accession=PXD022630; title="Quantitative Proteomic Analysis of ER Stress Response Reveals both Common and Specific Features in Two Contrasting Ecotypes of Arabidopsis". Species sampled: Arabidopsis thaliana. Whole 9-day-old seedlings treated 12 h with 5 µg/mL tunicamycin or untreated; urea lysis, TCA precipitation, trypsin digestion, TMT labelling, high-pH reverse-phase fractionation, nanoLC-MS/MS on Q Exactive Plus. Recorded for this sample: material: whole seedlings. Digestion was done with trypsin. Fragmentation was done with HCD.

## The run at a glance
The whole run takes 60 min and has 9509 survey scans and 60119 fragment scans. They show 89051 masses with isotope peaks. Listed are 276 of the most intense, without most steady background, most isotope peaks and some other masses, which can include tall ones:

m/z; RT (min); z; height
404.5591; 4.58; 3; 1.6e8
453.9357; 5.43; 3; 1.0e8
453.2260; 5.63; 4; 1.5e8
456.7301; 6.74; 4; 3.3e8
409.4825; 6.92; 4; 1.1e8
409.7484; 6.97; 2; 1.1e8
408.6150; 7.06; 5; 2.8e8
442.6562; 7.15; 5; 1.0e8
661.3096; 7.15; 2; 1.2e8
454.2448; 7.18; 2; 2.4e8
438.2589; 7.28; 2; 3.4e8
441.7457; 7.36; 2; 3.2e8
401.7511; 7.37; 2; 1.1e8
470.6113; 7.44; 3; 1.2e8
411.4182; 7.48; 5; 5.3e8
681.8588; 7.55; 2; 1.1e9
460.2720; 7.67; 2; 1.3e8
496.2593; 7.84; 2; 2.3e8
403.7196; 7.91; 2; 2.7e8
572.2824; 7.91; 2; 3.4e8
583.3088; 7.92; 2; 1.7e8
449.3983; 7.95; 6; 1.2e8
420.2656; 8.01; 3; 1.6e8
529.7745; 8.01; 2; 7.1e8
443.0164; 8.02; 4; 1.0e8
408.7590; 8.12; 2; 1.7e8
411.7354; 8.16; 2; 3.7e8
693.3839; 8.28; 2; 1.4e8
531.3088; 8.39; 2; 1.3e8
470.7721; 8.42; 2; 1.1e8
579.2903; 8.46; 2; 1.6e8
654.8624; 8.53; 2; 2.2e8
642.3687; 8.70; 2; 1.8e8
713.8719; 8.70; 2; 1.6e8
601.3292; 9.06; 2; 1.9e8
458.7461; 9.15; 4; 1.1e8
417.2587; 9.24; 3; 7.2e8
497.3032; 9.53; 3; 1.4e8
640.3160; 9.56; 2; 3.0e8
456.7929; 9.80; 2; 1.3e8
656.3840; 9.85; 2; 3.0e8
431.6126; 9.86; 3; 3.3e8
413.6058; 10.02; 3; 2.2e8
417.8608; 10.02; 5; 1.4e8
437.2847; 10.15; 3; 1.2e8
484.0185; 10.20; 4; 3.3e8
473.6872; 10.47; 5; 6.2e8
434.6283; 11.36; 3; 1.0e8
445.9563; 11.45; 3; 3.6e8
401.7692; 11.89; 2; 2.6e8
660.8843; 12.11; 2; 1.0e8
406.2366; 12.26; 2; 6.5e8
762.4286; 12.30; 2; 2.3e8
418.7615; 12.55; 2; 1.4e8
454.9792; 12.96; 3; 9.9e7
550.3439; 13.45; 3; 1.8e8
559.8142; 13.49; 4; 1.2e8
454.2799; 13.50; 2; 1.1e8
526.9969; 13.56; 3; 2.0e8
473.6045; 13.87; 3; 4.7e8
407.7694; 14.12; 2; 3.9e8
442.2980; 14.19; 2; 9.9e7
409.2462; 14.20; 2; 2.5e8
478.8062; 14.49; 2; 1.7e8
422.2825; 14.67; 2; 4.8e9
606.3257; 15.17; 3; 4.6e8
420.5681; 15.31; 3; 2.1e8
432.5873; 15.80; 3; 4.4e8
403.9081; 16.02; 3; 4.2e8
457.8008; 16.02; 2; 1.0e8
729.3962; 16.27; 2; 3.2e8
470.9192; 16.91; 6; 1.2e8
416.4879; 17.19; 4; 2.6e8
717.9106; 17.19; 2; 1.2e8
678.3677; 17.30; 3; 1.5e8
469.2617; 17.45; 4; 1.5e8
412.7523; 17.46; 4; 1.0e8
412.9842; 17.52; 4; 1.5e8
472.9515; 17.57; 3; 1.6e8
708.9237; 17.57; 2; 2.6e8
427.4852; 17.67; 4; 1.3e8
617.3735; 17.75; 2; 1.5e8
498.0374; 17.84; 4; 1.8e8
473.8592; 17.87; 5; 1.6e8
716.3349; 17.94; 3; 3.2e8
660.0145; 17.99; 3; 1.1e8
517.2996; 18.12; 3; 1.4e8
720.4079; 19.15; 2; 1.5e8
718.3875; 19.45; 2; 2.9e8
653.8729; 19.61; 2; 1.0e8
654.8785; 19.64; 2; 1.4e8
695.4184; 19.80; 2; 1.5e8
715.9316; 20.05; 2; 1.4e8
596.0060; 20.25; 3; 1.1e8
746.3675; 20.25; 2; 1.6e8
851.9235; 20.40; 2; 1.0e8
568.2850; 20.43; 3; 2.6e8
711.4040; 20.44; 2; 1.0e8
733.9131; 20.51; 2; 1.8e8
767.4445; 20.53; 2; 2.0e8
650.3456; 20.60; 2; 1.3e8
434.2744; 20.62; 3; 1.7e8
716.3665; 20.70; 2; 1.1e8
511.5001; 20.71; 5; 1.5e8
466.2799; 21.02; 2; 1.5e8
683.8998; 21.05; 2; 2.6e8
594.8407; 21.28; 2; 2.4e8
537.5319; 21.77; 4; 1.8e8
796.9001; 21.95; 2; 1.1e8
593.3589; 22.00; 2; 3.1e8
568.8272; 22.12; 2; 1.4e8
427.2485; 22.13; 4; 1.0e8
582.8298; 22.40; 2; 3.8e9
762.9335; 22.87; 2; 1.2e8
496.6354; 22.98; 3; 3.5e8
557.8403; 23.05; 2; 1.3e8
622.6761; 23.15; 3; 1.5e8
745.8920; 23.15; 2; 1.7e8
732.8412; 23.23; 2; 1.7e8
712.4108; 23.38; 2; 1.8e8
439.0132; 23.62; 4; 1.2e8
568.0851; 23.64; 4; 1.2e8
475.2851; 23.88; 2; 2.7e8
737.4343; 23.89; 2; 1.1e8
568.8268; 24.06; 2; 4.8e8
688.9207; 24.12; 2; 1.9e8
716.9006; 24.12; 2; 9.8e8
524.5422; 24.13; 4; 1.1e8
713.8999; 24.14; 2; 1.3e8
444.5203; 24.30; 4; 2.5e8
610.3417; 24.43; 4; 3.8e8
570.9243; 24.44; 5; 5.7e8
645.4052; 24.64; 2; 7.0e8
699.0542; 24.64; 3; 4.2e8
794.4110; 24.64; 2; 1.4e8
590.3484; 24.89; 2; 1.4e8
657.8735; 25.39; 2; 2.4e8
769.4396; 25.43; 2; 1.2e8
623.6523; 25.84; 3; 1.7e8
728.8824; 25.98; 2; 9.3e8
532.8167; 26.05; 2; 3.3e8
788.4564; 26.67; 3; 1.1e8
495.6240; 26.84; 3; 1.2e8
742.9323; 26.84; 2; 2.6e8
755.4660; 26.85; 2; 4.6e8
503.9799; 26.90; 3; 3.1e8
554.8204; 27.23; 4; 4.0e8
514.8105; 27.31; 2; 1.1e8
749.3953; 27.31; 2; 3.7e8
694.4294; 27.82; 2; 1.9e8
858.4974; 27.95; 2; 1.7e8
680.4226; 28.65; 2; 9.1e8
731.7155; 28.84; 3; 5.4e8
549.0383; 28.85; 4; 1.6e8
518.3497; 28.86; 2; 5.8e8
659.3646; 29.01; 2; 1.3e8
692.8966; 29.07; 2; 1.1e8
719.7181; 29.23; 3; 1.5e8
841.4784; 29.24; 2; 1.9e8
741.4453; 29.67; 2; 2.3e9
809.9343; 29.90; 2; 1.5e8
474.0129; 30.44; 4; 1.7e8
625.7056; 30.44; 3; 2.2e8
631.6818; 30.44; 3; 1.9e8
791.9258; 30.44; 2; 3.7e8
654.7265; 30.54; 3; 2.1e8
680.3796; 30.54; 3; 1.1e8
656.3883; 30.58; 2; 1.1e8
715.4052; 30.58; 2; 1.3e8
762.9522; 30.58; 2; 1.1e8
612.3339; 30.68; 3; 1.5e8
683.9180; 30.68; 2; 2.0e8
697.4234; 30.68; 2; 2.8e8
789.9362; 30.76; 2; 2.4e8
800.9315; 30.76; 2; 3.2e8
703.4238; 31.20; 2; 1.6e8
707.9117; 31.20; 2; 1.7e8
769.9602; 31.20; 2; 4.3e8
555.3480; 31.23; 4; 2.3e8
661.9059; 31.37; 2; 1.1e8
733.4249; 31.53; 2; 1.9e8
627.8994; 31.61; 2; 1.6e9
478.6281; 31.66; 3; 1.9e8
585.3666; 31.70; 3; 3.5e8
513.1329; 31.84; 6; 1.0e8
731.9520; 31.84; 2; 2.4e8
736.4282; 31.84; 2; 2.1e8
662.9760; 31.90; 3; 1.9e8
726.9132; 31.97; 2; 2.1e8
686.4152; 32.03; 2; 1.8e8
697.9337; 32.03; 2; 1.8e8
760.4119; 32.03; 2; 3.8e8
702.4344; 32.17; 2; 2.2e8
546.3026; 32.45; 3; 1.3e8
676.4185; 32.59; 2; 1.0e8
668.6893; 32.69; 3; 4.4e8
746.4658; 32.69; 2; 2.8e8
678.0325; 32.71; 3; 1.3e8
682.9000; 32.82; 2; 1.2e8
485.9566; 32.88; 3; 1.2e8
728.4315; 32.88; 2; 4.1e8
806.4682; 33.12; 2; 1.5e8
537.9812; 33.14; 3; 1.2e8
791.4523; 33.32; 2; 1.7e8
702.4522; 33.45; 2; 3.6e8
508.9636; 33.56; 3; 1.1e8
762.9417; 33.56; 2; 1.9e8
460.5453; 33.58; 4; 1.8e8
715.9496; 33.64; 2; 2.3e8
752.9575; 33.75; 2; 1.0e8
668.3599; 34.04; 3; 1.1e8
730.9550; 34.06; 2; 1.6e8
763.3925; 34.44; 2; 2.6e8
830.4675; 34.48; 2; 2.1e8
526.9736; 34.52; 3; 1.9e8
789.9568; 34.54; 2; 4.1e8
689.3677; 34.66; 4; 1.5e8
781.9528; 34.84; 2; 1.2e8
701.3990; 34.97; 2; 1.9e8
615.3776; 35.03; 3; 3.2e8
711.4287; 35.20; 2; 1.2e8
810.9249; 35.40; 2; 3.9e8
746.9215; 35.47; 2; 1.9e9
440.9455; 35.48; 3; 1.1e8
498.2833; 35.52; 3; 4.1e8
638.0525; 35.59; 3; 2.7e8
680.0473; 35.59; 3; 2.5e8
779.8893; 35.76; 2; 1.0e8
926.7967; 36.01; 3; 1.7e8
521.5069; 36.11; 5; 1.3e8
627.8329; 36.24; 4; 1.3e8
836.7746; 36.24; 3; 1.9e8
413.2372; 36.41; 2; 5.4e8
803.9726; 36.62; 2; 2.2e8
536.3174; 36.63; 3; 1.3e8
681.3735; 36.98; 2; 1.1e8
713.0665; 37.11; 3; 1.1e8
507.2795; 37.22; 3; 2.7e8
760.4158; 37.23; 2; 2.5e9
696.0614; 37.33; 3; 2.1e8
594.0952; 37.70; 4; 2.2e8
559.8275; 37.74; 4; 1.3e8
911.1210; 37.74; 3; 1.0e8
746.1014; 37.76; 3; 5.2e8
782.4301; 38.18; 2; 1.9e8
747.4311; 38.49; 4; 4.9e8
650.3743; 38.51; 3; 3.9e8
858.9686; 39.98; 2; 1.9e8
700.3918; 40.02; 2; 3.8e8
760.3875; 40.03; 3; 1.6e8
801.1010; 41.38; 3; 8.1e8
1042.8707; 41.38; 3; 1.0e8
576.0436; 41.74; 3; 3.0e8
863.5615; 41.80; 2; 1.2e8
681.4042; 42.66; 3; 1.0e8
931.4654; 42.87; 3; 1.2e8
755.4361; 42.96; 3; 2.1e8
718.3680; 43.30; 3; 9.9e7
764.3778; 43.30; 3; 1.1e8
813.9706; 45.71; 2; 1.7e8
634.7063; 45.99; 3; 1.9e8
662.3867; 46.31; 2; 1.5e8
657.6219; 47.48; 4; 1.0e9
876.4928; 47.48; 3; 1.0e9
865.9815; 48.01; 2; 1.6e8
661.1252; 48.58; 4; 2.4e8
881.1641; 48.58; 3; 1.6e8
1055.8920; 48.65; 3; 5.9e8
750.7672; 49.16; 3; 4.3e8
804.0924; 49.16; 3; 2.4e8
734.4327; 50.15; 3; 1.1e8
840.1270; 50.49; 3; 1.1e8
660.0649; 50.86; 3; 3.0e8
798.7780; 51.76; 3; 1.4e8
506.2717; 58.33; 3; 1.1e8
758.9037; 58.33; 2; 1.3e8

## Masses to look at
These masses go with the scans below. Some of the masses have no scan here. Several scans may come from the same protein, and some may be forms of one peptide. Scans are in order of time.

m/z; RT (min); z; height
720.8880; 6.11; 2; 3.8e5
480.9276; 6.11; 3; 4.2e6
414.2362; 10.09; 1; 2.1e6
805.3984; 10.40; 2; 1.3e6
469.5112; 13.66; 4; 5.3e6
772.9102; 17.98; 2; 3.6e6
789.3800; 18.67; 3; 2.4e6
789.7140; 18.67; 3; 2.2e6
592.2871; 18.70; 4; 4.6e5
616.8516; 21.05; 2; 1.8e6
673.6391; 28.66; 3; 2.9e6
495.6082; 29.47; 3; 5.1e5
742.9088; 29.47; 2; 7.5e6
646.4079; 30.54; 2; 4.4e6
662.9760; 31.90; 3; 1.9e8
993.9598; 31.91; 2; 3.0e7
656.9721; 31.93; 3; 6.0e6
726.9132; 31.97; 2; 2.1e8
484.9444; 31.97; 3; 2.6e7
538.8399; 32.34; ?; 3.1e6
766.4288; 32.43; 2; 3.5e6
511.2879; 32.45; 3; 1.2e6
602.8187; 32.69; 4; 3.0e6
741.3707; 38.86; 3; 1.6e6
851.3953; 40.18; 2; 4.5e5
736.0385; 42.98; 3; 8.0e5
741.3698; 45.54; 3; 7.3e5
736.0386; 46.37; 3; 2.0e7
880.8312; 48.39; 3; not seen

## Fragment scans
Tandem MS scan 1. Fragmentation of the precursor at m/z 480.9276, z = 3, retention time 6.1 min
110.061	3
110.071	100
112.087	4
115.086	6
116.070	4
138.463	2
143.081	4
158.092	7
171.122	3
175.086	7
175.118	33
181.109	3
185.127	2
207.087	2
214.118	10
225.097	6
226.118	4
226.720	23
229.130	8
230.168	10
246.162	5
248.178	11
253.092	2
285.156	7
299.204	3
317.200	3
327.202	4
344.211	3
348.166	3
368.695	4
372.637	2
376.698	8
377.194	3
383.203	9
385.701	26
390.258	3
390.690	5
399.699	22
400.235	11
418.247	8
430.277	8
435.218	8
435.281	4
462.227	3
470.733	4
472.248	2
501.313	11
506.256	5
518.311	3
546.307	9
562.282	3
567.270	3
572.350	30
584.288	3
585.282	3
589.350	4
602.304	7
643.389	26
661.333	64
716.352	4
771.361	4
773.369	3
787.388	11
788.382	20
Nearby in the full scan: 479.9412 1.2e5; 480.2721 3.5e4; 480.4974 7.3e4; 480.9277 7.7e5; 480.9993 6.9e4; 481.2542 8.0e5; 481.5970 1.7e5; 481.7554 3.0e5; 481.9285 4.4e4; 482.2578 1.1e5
Proposed sequence: [+229.1629]-STQDHAAAAIAR (confident, 99%)
Source protein: Adenosylhomocysteinase 1 (SAHH1, O23255) (or a close relative)
Interpreted peaks: 110.071 [Imm-H] | 112.087 [Imm-R-NH3] | 115.086 [internal AA-CO] | 143.081 [internal AA] | 158.092 [y1-NH3] | 175.118 [y1] | 185.127 [internal AI] | 214.118 [internal AAA] | 225.097 [internal DH-CO] | 229.130 [y2-NH3] | 230.168 [whole tag] | 253.092 [internal DH] | 285.156 [internal AAAA] | 317.200 [b1] | 327.202 [internal AAAI] | 390.258 [a2] | 390.690 [b5-H2O^2] | 399.699 [b5^2] | 400.235 [b2-H2O] | 418.247 [b2] | 430.277 [y4] | 435.218 [b6^2] | 462.227 [b7-NH3^2] | 470.733 [b7^2] | 501.313 [y5] | 506.256 [b8^2] | 518.311 [a3] | 546.307 [b3] | 572.350 [y6] | 643.389 [y7] | 661.333 [b4]

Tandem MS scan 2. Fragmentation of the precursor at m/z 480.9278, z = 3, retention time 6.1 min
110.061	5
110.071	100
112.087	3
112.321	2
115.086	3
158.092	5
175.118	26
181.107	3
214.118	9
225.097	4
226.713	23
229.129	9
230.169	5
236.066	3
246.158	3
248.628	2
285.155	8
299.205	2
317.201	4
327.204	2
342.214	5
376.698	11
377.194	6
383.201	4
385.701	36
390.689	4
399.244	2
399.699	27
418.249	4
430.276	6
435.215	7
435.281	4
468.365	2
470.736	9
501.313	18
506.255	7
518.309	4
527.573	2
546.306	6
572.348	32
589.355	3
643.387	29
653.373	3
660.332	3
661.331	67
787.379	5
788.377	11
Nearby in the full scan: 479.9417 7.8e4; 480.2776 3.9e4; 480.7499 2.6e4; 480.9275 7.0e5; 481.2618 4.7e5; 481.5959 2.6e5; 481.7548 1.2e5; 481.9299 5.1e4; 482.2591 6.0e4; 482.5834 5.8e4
Same precursor as scan 1 and at about the same time. Recurring here: scan 1's b6^2, b7^2, b8^2, y1, y4, y5, y6 and y7.
Proposed sequence: [+229.1629]-STQDHAAAAIAR (confident, 99%)
Source protein: Adenosylhomocysteinase 1 (SAHH1, O23255) (or a close relative)
Interpreted peaks: 110.071 [Imm-H] | 112.087 [Imm-R-NH3] | 158.092 [y1-NH3] | 175.118 [y1] | 214.118 [internal AAA] | 229.129 [y2-NH3] | 230.169 [whole tag] | 246.158 [y2] | 285.155 [internal AAAA] | 317.201 [b1] | 327.204 [internal AAAI] | 342.214 [y3-NH3] | 399.699 [b5^2] | 418.249 [b2] | 430.276 [y4] | 435.215 [b6^2] | 470.736 [b7^2] | 501.313 [y5] | 506.255 [b8^2] | 518.309 [a3] | 546.306 [b3] | 572.348 [y6] | 643.387 [y7] | 661.331 [b4]

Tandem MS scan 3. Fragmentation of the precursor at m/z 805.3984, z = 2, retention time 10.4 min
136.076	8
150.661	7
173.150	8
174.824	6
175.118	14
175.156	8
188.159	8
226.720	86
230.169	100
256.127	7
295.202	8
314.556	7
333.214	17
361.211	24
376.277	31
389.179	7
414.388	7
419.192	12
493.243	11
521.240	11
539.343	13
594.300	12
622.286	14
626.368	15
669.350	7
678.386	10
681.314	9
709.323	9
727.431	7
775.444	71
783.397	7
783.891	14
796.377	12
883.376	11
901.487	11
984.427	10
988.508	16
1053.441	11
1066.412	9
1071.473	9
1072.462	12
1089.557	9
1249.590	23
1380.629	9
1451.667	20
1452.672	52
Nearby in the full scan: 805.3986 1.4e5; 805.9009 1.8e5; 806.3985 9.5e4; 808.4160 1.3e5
Proposed sequence: [+229.1629]-MC[+57.0215]TSSSTSYK[+229.1629] (confident, 99%)
Source protein: Peptidyl-prolyl cis-trans isomerase CYP28, chloroplastic (CYP28, O65220)
Interpreted peaks: 136.076 [Imm-Y] | 230.169 [whole tag] | 333.214 [a1] | 361.211 [b1] | 376.277 [y1] | 493.243 [a2] | 521.240 [b2] | 539.343 [y2] | 594.300 [a3] | 622.286 [b3] | 626.368 [y3] | 709.323 [b4] | 727.431 [y4] | 883.376 [b6] | 901.487 [y6] | 984.427 [b7] | 988.508 [y7] | 1053.441 [b8-H2O] | 1071.473 [b8] | 1072.462 [b8 iso1] | 1089.557 [y8] | 1249.590 [y9]

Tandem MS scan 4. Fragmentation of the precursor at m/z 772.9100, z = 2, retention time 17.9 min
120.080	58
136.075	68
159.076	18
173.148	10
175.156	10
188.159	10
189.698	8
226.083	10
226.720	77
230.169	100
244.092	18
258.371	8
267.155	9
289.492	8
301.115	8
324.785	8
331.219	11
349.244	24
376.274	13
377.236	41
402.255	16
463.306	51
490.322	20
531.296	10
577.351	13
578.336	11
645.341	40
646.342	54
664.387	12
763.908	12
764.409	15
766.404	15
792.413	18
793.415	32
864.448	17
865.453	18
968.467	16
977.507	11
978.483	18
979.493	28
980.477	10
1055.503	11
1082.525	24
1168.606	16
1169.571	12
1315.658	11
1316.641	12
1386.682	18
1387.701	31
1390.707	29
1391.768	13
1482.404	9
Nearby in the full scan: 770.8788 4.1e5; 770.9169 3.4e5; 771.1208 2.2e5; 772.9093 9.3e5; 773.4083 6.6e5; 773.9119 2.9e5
Proposed sequence: [+229.1629]-FLSSSSEDSK[+229.1629] (confident, 99%)
Source protein: Receptor-like protein kinase FERONIA (FER, Q9SCZ4)
Interpreted peaks: 120.080 [Imm-F] | 230.169 [whole tag] | 349.244 [a1] | 376.274 [y1] | 377.236 [b1] | 463.306 [y2] | 490.322 [b2] | 577.351 [b3] | 578.336 [y3] | 664.387 [b4] | 763.908 [precursor-H2O^2] | 764.409 [precursor-NH3^2] | 968.467 [y7] | 1055.503 [y8] | 1082.525 [b8] | 1168.606 [y9] | 1169.571 [b9]

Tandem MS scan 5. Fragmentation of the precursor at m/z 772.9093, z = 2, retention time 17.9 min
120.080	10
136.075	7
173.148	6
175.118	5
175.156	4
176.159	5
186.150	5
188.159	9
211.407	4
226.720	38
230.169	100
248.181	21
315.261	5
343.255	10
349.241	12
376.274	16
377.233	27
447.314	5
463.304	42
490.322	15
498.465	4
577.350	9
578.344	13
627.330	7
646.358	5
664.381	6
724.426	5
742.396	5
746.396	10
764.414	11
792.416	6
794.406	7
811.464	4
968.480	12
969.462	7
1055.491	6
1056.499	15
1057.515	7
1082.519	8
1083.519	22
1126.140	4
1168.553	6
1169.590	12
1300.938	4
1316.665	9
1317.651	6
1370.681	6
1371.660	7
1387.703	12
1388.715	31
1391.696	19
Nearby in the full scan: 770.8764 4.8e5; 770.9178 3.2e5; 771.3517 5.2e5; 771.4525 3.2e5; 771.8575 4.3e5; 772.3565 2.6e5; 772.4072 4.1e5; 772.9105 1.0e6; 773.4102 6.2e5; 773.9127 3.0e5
The same precursor as scan 4 and at about the same time. Shared peaks include that scan's b3, b4, b8, y1, y2, y3, y7 and y8.
Proposed sequence: [+229.1629]-FLSSSSEDSK[+229.1629] (confident, 99%)
Source protein: Receptor-like protein kinase FERONIA (FER, Q9SCZ4)
Interpreted peaks: 120.080 [Imm-F] | 230.169 [whole tag] | 349.241 [a1] | 376.274 [y1] | 377.233 [b1] | 463.304 [y2] | 490.322 [b2] | 577.350 [b3] | 578.344 [y3] | 664.381 [b4] | 764.414 [precursor-NH3^2] | 794.406 [y5] | 968.480 [y7] | 1055.491 [y8] | 1082.519 [b8]

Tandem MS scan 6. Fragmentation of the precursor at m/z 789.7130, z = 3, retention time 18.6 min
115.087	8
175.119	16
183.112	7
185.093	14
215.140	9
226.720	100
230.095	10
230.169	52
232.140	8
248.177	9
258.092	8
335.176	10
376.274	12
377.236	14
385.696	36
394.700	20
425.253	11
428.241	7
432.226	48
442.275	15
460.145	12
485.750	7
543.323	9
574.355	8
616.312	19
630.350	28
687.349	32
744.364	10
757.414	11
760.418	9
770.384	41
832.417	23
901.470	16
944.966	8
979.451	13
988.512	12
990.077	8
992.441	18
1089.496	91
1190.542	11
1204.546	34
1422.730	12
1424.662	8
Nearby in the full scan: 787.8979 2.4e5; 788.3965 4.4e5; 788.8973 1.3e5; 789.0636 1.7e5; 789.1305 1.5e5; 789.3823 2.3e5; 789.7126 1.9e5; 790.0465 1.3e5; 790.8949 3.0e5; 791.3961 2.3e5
Proposed sequence: [+229.1629]-SDPSATLSSTTPC[+57.0215]SDSTPLGR with an M+1 precursor (confident, 99%)
Source protein: Peptidyl-prolyl cis-trans isomerase CYP28, chloroplastic (CYP28, O65220)
Interpreted peaks: 175.119 [y1] | 185.093 [internal PS] | 215.140 [internal TL] | 230.095 [internal PC[+57.0215]-CO] | 230.169 [whole tag] | 232.140 [y2] | 258.092 [internal PC[+57.0215]] | 425.253 [y4-NH3] | 432.226 [b2] | 442.275 [y4] | 460.145 [internal PC[+57.0215]SD] | 543.323 [y5] | 616.312 [b4] | 630.350 [y6] | 687.349 [b5] | 770.384 [b6-H2O] | 832.417 [y8] | 988.512 [b8] | 992.441 [y9] | 1089.496 [y10] | 1190.542 [y11]

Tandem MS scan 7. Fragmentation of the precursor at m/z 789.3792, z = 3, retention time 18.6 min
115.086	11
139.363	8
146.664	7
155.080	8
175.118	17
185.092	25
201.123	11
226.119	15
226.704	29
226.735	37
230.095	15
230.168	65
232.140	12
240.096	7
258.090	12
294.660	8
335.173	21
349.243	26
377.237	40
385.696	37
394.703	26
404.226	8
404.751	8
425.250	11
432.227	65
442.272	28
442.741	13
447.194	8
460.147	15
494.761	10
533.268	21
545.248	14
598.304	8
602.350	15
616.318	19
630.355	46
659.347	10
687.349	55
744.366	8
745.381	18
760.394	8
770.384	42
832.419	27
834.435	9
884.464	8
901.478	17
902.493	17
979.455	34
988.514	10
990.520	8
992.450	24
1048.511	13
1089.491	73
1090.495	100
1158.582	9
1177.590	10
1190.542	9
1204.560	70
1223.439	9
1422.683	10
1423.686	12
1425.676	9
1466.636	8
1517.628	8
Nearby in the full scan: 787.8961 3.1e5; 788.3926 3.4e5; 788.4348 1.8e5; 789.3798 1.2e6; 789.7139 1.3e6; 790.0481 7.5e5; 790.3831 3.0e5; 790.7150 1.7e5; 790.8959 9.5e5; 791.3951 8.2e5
Proposed sequence: [+229.1629]-SDPSATLSSTTPC[+57.0215]SDSTPLGR (confident, 99%)
Source protein: Peptidyl-prolyl cis-trans isomerase CYP28, chloroplastic (CYP28, O65220)
Interpreted peaks: 175.118 [y1] | 230.168 [whole tag] | 232.140 [y2] | 404.226 [a2] | 425.250 [y4-NH3] | 432.227 [b2] | 442.272 [y4] | 460.147 [internal PC[+57.0215]SD] | 545.248 [y10^2] | 598.304 [b4-H2O] | 616.318 [b4] | 630.355 [y6] | 659.347 [a5] | 687.349 [b5] | 745.381 [y7] | 770.384 [b6-H2O] | 832.419 [y8] | 901.478 [b7] | 902.493 [b7 iso1] | 988.514 [b8] | 992.450 [y9] | 1089.491 [y10] | 1158.582 [b10-H2O] | 1190.542 [y11]

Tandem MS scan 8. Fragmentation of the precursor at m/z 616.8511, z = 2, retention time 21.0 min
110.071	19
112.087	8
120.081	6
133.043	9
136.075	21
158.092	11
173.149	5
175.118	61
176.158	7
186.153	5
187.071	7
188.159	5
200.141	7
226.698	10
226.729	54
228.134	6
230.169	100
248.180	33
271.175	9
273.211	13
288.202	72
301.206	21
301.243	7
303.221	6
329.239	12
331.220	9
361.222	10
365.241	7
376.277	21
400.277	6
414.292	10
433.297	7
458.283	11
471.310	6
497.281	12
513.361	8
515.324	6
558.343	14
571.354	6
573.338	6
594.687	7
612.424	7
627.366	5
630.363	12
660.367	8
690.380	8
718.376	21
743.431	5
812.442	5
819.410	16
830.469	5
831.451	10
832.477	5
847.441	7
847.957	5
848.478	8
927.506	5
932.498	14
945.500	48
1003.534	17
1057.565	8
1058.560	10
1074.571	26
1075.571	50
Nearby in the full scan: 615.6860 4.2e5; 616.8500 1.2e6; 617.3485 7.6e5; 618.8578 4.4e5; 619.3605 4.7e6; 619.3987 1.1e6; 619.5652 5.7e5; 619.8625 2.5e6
Proposed sequence: [+229.1629]-ALGSC[+57.0215]LNLR (confident, 98%)
Source protein: DEAD-box ATP-dependent RNA helicase 36 (RH36, Q9SA27)
Interpreted peaks: 112.087 [Imm-R-NH3] | 133.043 [Imm-C(cam)] | 158.092 [y1-NH3] | 175.118 [y1] | 230.169 [whole tag] | 271.175 [y2-NH3] | 273.211 [a1] | 288.202 [y2] | 301.206 [b1] | 414.292 [b2] | 471.310 [b3] | 515.324 [y4] | 558.343 [b4] | 690.380 [a5] | 718.376 [b5] | 819.410 [y7] | 831.451 [b6] | 932.498 [y8] | 945.500 [b7]

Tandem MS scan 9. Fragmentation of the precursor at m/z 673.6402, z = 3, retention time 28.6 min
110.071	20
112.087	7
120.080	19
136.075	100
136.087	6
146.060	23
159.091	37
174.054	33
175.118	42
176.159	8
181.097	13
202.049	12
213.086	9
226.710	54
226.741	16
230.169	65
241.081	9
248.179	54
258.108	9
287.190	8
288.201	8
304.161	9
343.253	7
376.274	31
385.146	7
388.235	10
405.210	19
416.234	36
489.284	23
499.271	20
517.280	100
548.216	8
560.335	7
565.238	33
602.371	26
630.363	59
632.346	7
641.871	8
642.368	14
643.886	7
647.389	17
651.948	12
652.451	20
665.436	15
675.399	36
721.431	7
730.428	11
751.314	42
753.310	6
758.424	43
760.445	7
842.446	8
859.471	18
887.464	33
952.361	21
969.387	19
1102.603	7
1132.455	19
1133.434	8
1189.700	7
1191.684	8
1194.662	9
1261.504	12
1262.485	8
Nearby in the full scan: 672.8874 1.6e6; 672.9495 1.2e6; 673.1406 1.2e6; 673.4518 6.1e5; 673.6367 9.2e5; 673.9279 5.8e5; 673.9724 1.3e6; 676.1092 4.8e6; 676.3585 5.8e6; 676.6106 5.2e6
Proposed sequence: [+229.1629]-GETLQEYW[+31.9898]WC[+57.0215]TER (probable, 90%)
Source protein: Adenosylhomocysteinase 1 (SAHH1, O23255) (or a close relative)
Interpreted peaks: 112.087 [Imm-R-NH3] | 136.075 [Imm-Y] | 159.091 [Imm-W] | 175.118 [y1] | 230.169 [whole tag] | 258.108 [internal QE] | 287.190 [b1] | 304.161 [y2] | 388.235 [a2] | 405.210 [y3] | 416.234 [b2] | 489.284 [a3] | 499.271 [b3-H2O] | 517.280 [b3] | 548.216 [y4-NH3] | 565.238 [y4] | 602.371 [a4] | 630.363 [b4] | 730.428 [a5] | 751.314 [y5] | 758.424 [b5] | 859.471 [a6] | 887.464 [b6] | 952.361 [y6-NH3] | 969.387 [y6] | 1132.455 [y7] | 1261.504 [y8]

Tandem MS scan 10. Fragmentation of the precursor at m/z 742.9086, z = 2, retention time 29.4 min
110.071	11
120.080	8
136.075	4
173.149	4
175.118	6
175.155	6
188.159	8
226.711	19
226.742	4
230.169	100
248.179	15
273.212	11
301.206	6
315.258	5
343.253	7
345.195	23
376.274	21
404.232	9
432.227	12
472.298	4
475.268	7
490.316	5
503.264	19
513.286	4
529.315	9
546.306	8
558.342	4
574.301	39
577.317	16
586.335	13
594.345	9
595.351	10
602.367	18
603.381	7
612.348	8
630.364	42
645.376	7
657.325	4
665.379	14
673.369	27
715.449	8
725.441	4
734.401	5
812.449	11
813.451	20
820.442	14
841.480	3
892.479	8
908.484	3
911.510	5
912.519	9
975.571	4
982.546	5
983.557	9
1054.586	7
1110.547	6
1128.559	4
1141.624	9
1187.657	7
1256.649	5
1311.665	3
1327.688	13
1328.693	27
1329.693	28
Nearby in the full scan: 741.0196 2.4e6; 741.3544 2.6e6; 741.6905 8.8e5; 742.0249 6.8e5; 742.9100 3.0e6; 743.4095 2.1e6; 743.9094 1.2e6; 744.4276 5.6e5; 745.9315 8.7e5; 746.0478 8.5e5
Proposed sequence: [+229.1629]-DSAAVFAW[+31.9898]K[+229.1629] (probable, 90%)
Source protein: Adenosylhomocysteinase 1 (SAHH1, O23255) (or a close relative)
Interpreted peaks: 120.080 [Imm-F] | 230.169 [whole tag] | 345.195 [b1] | 376.274 [y1] | 404.232 [a2] | 432.227 [b2] | 475.268 [a3] | 503.264 [b3] | 546.306 [a4] | 574.301 [b4] | 577.317 [y2-NH3] | 594.345 [y2] | 645.376 [a5] | 665.379 [y3] | 673.369 [b5] | 734.401 [precursor-NH3^2] | 812.449 [y4] | 820.442 [b6] | 911.510 [y5] | 982.546 [y6]

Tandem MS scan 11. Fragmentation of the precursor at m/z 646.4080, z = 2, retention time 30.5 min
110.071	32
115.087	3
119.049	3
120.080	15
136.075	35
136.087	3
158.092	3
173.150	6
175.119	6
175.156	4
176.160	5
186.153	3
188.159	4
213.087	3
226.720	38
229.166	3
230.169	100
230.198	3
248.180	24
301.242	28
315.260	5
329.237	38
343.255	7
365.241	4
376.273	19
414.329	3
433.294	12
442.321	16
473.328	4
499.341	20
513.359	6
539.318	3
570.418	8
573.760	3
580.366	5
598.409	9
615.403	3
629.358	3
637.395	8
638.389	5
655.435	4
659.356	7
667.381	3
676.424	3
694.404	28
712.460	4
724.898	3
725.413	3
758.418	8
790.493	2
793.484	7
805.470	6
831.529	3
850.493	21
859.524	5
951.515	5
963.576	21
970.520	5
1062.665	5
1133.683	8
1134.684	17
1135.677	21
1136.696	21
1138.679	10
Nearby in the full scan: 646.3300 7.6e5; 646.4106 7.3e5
Proposed sequence: [+229.1629]-VLGVGGFGK[+229.1629] (likely, 65%) / [+229.1629]-VIGVGGFGK[+229.1629] (unlikely, 30%)
The sequence fits with Ile and with Leu.
Source protein: Receptor-like protein kinase FERONIA (FER, Q9SCZ4) (or a close relative)
Interpreted peaks, assuming the first: 120.080 [Imm-F] | 230.169 [whole tag] | 301.242 [a1] | 329.237 [b1] | 376.273 [y1] | 414.329 [a2] | 433.294 [y2] | 442.321 [b2] | 499.341 [b3] | 570.418 [a4] | 580.366 [y3] | 598.409 [b4] | 655.435 [b5] | 694.404 [y5] | 712.460 [b6] | 831.529 [a7] | 850.493 [y7] | 859.524 [b7] | 963.576 [y8]

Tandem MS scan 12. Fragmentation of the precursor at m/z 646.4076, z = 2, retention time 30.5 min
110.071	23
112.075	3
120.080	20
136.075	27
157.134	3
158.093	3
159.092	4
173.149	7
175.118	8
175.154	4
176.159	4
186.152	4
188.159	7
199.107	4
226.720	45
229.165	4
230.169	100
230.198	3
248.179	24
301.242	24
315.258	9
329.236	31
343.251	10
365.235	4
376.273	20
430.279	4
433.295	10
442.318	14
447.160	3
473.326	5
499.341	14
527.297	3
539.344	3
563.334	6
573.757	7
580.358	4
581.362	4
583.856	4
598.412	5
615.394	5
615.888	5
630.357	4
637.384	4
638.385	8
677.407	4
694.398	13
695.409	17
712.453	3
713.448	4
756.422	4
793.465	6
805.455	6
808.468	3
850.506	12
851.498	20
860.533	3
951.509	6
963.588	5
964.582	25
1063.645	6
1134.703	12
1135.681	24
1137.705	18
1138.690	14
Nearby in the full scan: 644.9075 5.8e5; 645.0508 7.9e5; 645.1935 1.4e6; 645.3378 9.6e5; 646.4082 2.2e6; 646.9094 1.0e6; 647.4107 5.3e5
Proposed sequence: [+229.1629]-VLGVGGFGK[+229.1629] (likely, 65%) / [+229.1629]-VIGVGGFGK[+229.1629] (unlikely, 30%)
The sequence fits with Ile and with Leu.
Source protein: Receptor-like protein kinase FERONIA (FER, Q9SCZ4) (or a close relative)
Interpreted peaks, assuming the first: 120.080 [Imm-F] | 230.169 [whole tag] | 301.242 [a1] | 329.236 [b1] | 376.273 [y1] | 433.295 [y2] | 442.318 [b2] | 499.341 [b3] | 563.334 [y3-NH3] | 580.358 [y3] | 598.412 [b4] | 637.384 [y4] | 694.398 [y5] | 712.453 [b6] | 793.465 [y6] | 850.506 [y7] | 963.588 [y8]

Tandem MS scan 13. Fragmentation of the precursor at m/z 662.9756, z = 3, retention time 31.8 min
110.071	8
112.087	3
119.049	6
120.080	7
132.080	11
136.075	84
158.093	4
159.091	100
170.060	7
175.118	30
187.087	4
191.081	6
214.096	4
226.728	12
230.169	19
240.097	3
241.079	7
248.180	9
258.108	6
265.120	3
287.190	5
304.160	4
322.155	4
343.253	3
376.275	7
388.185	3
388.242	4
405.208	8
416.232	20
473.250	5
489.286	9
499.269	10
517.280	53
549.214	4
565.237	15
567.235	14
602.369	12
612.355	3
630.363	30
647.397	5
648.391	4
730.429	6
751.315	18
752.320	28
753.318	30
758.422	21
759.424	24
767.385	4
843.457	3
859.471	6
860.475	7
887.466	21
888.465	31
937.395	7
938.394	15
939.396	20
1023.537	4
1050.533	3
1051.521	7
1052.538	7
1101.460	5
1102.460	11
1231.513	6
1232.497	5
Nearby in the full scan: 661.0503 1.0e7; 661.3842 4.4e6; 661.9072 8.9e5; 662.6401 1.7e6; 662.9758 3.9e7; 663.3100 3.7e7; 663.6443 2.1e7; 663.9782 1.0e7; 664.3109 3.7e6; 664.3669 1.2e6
Relative to scan 9, this peptide measures about 31.99 Da lighter. Shared peaks include scan 9's b4, b5, b6, y1, y2, y3, y4 and y5. Moved by the same mass: that scan's y6 to 937.395.
Proposed sequence: [+229.1629]-GETLQEYWWC[+57.0215]TER (confident, 99%)
Source protein: Adenosylhomocysteinase 1 (SAHH1, O23255) (or a close relative)
Interpreted peaks: 112.087 [Imm-R-NH3] | 136.075 [Imm-Y] | 158.093 [y1-NH3] | 159.091 [Imm-W] | 175.118 [y1] | 230.169 [whole tag] | 240.097 [internal QE-H2O] | 258.108 [internal QE] | 287.190 [b1] | 304.160 [y2] | 388.185 [y3-NH3] | 388.242 [a2] | 405.208 [y3] | 416.232 [b2] | 489.286 [a3] | 499.269 [b3-H2O] | 517.280 [b3] | 565.237 [y4] | 602.369 [a4] | 612.355 [b4-H2O] | 630.363 [b4] | 730.429 [a5] | 751.315 [y5] | 758.422 [b5] | 859.471 [a6] | 887.466 [b6] | 937.395 [y6] | 1050.533 [b7]

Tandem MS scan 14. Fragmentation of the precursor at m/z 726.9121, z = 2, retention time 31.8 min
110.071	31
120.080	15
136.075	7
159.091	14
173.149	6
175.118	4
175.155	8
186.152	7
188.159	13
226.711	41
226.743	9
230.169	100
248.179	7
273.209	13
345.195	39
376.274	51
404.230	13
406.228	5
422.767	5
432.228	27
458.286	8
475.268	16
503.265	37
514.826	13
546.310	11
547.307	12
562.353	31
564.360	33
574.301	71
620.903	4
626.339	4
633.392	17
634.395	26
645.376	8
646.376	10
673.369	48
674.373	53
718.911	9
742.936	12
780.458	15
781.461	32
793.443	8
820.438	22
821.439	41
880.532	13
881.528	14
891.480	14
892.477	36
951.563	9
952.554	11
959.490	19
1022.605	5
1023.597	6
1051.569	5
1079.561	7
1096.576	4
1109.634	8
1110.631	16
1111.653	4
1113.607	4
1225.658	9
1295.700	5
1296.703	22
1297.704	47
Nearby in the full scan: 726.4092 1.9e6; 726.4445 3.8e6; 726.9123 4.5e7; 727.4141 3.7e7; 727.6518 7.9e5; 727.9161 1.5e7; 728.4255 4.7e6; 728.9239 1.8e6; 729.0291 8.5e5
Compared with scan 10, the neutral mass is about 31.99 Da lighter. Shared peaks include that scan's b1, b2, b3, b4, b5, b6 and y1. Moved by the same mass: that scan's y2 to 562.353, y3 to 633.392, y4 to 780.458.
Proposed sequence: [+229.1629]-DSAAVFAWK[+229.1629] (confident, 99%)
Source protein: Adenosylhomocysteinase 1 (SAHH1, O23255) (or a close relative)
Interpreted peaks: 120.080 [Imm-F] | 159.091 [Imm-W] | 230.169 [whole tag] | 345.195 [b1] | 376.274 [y1] | 404.230 [a2] | 432.228 [b2] | 475.268 [a3] | 503.265 [b3] | 546.310 [y8-NH3^2] | 562.353 [y2] | 574.301 [b4] | 633.392 [y3] | 645.376 [a5] | 673.369 [b5] | 780.458 [y4] | 820.438 [b6] | 891.480 [b7]

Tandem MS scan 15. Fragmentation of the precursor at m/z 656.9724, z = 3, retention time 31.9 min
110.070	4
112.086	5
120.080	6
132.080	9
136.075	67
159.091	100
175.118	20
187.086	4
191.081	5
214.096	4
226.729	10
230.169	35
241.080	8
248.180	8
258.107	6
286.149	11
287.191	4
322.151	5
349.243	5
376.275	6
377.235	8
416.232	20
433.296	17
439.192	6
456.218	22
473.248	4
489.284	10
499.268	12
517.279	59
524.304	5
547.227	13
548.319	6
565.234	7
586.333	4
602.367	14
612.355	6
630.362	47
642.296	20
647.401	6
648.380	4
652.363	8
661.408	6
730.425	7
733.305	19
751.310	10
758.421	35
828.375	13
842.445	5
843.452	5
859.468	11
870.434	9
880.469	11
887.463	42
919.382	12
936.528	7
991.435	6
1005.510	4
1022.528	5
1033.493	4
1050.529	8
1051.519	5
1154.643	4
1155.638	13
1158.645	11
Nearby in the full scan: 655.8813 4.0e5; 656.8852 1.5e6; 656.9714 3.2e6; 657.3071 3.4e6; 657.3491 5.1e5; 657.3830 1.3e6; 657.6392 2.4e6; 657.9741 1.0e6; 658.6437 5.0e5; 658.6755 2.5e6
Proposed sequence: unassigned

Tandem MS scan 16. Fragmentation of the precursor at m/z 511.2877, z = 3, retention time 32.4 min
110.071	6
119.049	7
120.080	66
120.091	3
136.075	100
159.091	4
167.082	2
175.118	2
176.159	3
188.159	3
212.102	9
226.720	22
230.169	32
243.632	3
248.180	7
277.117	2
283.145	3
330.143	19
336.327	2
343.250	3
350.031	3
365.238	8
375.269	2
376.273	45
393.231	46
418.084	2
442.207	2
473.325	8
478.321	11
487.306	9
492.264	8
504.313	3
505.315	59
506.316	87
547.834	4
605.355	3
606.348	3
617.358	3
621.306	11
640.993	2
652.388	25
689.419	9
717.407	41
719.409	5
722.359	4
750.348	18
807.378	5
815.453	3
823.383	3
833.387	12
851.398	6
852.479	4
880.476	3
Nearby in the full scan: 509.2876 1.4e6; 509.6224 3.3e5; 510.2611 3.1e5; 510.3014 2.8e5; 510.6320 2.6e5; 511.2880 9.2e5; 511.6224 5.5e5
Proposed sequence: [+229.1629]-YIPNYFEK[+229.1629] (confident, 99%)
Source protein: tRNA (guanine-N(7)-)-methyltransferase (At5g24840, Q8GXB7)
Interpreted peaks: 120.080 [Imm-F] | 136.075 [Imm-Y] | 212.102 [internal PN] | 230.169 [whole tag] | 277.117 [internal FE] | 365.238 [a1] | 376.273 [y1] | 393.231 [b1] | 478.321 [a2] | 487.306 [y2-H2O] | 505.315 [y2] | 506.316 [b2] | 652.388 [y3] | 689.419 [a4] | 717.407 [b4] | 815.453 [y4] | 852.479 [a5] | 880.476 [b5]

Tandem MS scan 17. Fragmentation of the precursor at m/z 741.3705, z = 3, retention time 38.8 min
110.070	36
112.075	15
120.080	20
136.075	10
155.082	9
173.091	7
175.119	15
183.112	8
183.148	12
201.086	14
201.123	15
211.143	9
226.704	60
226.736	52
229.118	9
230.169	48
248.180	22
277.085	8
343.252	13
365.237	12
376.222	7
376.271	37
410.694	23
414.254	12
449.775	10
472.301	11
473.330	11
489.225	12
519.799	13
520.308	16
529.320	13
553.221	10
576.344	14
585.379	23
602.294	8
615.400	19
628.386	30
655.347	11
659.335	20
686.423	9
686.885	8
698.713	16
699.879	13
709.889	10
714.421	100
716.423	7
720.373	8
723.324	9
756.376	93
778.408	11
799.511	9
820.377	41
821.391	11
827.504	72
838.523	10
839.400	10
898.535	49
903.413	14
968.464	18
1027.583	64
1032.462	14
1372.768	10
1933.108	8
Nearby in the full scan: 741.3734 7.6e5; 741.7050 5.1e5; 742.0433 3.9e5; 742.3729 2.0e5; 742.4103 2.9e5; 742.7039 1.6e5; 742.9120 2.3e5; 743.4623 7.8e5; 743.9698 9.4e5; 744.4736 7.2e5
Proposed sequence: [+229.1629]-LELELAEVEM[+15.9949]PGLM[+15.9949]AC[+57.0215]R (confident, 99%)
Source protein: Adenosylhomocysteinase 1 (SAHH1, O23255)
Interpreted peaks: 175.119 [y1] | 230.169 [whole tag] | 343.252 [b1] | 410.694 [y7^2] | 489.225 [y4-CH4SO] | 553.221 [y4] | 585.379 [b3] | 659.335 [y6-CH4SO] | 686.423 [a4] | 714.421 [b4] | 723.324 [y6] | 756.376 [y7-CH4SO] | 799.511 [a5] | 820.377 [y7] | 821.391 [y7 iso1] | 827.504 [b5] | 898.535 [b6] | 903.413 [y8-CH4SO] | 1027.583 [b7] | 1032.462 [y9-CH4SO]

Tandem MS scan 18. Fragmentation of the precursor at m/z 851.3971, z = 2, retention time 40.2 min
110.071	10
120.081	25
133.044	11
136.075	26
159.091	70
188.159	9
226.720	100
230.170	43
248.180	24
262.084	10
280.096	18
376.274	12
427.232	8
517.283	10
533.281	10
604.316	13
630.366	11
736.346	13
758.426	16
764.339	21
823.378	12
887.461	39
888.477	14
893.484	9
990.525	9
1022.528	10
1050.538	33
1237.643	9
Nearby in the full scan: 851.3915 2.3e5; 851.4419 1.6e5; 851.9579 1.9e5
Against scan 13, the neutral mass is about 285.13 Da lighter. Recurring here: scan 13's b3, b4, b5, b6 and b7.
Proposed sequence: [+229.1629]-GETLQEYWWC[+57.0215]T (probable, 90%)
Source protein: Adenosylhomocysteinase 1 (SAHH1, O23255) (or a close relative)
Interpreted peaks: 133.044 [Imm-C(cam)] | 136.075 [Imm-Y] | 159.091 [Imm-W] | 230.170 [whole tag] | 262.084 [y2-H2O] | 280.096 [y2] | 517.283 [b3] | 630.366 [b4] | 758.426 [b5] | 887.461 [b6] | 888.477 [b6 iso1] | 1022.528 [a7] | 1050.538 [b7]

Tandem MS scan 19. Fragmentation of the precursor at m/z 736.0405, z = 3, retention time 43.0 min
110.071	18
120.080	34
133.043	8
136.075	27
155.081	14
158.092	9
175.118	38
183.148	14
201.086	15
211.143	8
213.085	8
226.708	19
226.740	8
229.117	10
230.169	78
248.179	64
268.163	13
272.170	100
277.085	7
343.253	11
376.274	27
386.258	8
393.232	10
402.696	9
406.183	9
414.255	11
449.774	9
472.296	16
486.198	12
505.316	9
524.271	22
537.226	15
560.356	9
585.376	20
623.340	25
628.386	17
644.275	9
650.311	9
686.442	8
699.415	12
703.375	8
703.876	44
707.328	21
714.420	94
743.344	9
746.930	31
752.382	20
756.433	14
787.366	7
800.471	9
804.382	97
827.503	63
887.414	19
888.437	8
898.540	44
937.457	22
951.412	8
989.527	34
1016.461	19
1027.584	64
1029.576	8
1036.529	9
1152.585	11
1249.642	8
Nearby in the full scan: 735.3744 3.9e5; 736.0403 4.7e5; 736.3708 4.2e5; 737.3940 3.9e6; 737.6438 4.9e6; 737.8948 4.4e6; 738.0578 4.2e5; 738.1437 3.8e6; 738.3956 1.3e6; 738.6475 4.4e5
Against scan 17, the neutral mass is about 15.99 Da lighter. The peaks in common include that scan's b1, b3, b4, b5, b6, b7 and y1. Shifted by that mass, divided by the ion's charge: that scan's y4 to 537.226, y6 to 707.328, y7 to 804.382, y7^2 to 402.696.
Proposed sequence: [+229.1629]-LELELAEVEM[+15.9949]PGLMAC[+57.0215]R (confident, 99%)
Source protein: Adenosylhomocysteinase 1 (SAHH1, O23255)
Interpreted peaks: 133.043 [Imm-C(cam)] | 158.092 [y1-NH3] | 175.118 [y1] | 230.169 [whole tag] | 268.163 [internal PGL] | 343.253 [b1] | 402.696 [y7^2] | 406.183 [y3] | 472.296 [b2] | 537.226 [y4] | 585.376 [b3] | 650.311 [y5] | 707.328 [y6] | 714.420 [b4] | 804.382 [y7] | 827.503 [b5] | 887.414 [y8-CH4SO] | 898.540 [b6] | 951.412 [y8] | 1016.461 [y9-CH4SO] | 1027.584 [b7]

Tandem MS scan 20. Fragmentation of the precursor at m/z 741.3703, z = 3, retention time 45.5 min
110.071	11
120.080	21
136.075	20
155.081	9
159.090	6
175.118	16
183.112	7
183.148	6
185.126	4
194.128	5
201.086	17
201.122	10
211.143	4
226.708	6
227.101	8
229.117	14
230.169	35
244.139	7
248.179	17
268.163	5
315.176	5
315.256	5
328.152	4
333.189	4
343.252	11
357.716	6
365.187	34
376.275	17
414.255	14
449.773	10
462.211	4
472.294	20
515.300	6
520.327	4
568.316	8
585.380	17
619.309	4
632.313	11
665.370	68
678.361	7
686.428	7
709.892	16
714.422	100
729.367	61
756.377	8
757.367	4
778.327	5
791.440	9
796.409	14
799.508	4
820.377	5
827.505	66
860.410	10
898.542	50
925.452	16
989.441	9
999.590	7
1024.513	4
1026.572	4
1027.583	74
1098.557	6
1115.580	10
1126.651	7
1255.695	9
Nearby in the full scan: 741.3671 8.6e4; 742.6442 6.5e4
Same precursor as scan 17, but 7 min later. Recurring here: that scan's b1, b3, b4, b5, b6, b7, y1 and y7.
Proposed sequence: [+229.1629]-LELELAEVEM[+15.9949]PGLM[+15.9949]AC[+57.0215]R (confident, 99%)
Source protein: Adenosylhomocysteinase 1 (SAHH1, O23255)
Interpreted peaks: 175.118 [y1] | 230.169 [whole tag] | 268.163 [internal PGL] | 315.256 [a1] | 343.252 [b1] | 472.294 [b2] | 585.380 [b3] | 686.428 [a4] | 714.422 [b4] | 756.377 [y7-CH4SO] | 799.508 [a5] | 820.377 [y7] | 827.505 [b5] | 898.542 [b6] | 999.590 [a7] | 1027.583 [b7] | 1126.651 [b8] | 1255.695 [b9]

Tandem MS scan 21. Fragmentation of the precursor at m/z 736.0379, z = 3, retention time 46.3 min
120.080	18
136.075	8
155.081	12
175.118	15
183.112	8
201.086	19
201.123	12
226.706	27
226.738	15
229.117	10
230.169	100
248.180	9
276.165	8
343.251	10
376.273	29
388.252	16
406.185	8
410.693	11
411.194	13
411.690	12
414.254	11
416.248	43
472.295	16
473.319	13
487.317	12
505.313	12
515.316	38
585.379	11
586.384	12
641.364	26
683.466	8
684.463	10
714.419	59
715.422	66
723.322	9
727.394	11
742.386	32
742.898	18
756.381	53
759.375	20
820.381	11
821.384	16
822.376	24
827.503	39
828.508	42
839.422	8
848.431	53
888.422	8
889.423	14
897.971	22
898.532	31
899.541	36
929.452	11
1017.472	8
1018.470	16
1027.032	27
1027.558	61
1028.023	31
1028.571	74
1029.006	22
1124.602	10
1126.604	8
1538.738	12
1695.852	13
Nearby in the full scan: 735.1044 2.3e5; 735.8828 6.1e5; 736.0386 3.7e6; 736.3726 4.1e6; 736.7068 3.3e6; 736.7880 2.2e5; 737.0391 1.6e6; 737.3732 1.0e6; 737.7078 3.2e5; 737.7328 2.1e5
Same precursor as scan 19, but 3 min later. A modification may sit on another residue here, which would move the fragments between the two sites. Recurring here: that scan's b1, b2, b3, b4, b5, b6, y1 and y3.
Proposed sequence: [+229.1629]-LELELAEVEMPGLM[+15.9949]AC[+57.0215]R (confident, 99%)
Source protein: Adenosylhomocysteinase 1 (SAHH1, O23255)
Interpreted peaks: 175.118 [y1] | 230.169 [whole tag] | 343.251 [b1] | 406.185 [y3] | 410.693 [y7^2] | 472.295 [b2] | 585.379 [b3] | 714.419 [b4] | 723.322 [y6] | 756.381 [y7-CH4SO] | 820.381 [y7] | 827.503 [b5] | 898.532 [b6]

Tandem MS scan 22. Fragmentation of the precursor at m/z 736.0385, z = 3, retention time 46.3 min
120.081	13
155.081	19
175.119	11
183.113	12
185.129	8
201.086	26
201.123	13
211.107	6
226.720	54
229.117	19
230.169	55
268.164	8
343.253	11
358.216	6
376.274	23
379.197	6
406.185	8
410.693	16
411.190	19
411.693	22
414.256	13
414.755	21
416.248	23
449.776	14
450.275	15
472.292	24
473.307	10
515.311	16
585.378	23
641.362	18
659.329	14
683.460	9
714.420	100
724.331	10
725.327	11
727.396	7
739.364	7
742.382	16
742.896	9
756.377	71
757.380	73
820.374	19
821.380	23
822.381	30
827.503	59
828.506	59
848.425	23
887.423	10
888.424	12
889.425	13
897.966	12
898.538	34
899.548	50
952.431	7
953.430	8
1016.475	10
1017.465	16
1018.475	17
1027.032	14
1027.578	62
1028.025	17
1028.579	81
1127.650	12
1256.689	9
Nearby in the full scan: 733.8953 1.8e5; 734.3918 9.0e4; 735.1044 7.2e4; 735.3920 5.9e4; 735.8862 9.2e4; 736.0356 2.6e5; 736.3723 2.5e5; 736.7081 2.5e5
Same precursor as scan 21 and at about the same time. Shared peaks include that scan's b3, b4, b5, b6, y1, y3, y7 and y7^2.
Proposed sequence: [+229.1629]-LELELAEVEMPGLM[+15.9949]AC[+57.0215]R (confident, 98%)
Source protein: Adenosylhomocysteinase 1 (SAHH1, O23255)
Interpreted peaks: 175.119 [y1] | 230.169 [whole tag] | 268.164 [internal PGL] | 343.253 [b1] | 406.185 [y3] | 410.693 [y7^2] | 472.292 [b2] | 585.378 [b3] | 659.329 [y6-CH4SO] | 714.420 [b4] | 756.377 [y7-CH4SO] | 820.374 [y7] | 827.503 [b5] | 828.506 [b5 iso1] | 887.423 [y8-CH4SO] | 898.538 [b6] | 1027.578 [b7]

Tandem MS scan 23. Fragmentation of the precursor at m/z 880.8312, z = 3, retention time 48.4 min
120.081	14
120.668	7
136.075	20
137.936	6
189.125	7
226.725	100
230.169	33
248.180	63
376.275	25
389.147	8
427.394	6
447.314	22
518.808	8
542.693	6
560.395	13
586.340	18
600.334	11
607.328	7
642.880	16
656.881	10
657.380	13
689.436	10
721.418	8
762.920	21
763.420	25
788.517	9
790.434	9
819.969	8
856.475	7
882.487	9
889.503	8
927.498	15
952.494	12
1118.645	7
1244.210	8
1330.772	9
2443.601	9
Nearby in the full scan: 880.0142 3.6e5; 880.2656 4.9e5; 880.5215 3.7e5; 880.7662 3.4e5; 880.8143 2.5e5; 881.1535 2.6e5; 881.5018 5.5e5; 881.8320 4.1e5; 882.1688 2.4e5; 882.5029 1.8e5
Proposed sequence: no confident match

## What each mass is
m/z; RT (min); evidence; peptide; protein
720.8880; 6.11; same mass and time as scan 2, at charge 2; [+229.1629]-STQDHAAAAIAR; SAHH1 (or a close relative)
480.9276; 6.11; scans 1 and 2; [+229.1629]-STQDHAAAAIAR; SAHH1 (or a close relative)
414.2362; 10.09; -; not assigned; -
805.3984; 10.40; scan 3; [+229.1629]-MC[+57.0215]TSSSTSYK[+229.1629]; CYP28
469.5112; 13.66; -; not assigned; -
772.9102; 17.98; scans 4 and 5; [+229.1629]-FLSSSSEDSK[+229.1629]; FER
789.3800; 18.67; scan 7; [+229.1629]-SDPSATLSSTTPC[+57.0215]SDSTPLGR; CYP28
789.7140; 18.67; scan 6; [+229.1629]-SDPSATLSSTTPC[+57.0215]SDSTPLGR with an M+1 precursor; CYP28
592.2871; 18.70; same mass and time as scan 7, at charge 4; [+229.1629]-SDPSATLSSTTPC[+57.0215]SDSTPLGR; CYP28
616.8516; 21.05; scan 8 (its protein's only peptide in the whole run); [+229.1629]-ALGSC[+57.0215]LNLR; RH36 (rests on one peptide)
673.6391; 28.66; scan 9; [+229.1629]-GETLQEYW[+31.9898]WC[+57.0215]TER; SAHH1 (or a close relative)
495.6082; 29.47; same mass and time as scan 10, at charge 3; [+229.1629]-DSAAVFAW[+31.9898]K[+229.1629]; SAHH1 (or a close relative)
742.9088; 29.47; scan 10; [+229.1629]-DSAAVFAW[+31.9898]K[+229.1629]; SAHH1 (or a close relative)
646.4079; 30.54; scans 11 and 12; [+229.1629]-VLGVGGFGK[+229.1629] (I or L uncertain); FER (or a close relative)
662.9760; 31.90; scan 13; [+229.1629]-GETLQEYWWC[+57.0215]TER; SAHH1 (or a close relative)
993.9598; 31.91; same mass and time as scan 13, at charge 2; [+229.1629]-GETLQEYWWC[+57.0215]TER; SAHH1 (or a close relative)
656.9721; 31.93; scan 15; not assigned; -
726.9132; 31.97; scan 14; [+229.1629]-DSAAVFAWK[+229.1629]; SAHH1 (or a close relative)
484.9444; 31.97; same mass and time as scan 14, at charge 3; [+229.1629]-DSAAVFAWK[+229.1629]; SAHH1 (or a close relative)
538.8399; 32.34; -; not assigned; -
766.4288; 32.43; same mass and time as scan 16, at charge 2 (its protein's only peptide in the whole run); [+229.1629]-YIPNYFEK[+229.1629]; At5g24840 (rests on one peptide)
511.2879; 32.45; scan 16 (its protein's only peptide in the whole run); [+229.1629]-YIPNYFEK[+229.1629]; At5g24840 (rests on one peptide)
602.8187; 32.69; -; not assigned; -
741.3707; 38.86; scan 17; [+229.1629]-LELELAEVEM[+15.9949]PGLM[+15.9949]AC[+57.0215]R; SAHH1
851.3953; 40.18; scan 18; [+229.1629]-GETLQEYWWC[+57.0215]T; SAHH1 (or a close relative)
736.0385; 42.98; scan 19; [+229.1629]-LELELAEVEM[+15.9949]PGLMAC[+57.0215]R; SAHH1
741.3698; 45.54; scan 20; [+229.1629]-LELELAEVEM[+15.9949]PGLM[+15.9949]AC[+57.0215]R; SAHH1
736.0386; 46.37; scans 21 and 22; [+229.1629]-LELELAEVEMPGLM[+15.9949]AC[+57.0215]R; SAHH1
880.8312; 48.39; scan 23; not assigned; -

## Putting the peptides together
- Scans 1, 2, 9, 10, 13, 14, 17, 18, 19, 20, 21 and 22: 5 peptides of Adenosylhomocysteinase 1 (SAHH1, O23255). These scans cover residues 27-43 and 90-123 of its 485 residues. 4 of the peptides could also come from a close relative.
- Scans 3, 6 and 7: 2 peptides of Peptidyl-prolyl cis-trans isomerase CYP28, chloroplastic (CYP28, O65220). These scans cover residues 58-78 and 98-107 of its 281 residues.
- Scans 4, 5, 11 and 12: 2 peptides of Receptor-like protein kinase FERONIA (FER, Q9SCZ4). These scans cover residues 63-72 and 541-549 of its 895 residues. 1 of the peptides could also come from a close relative.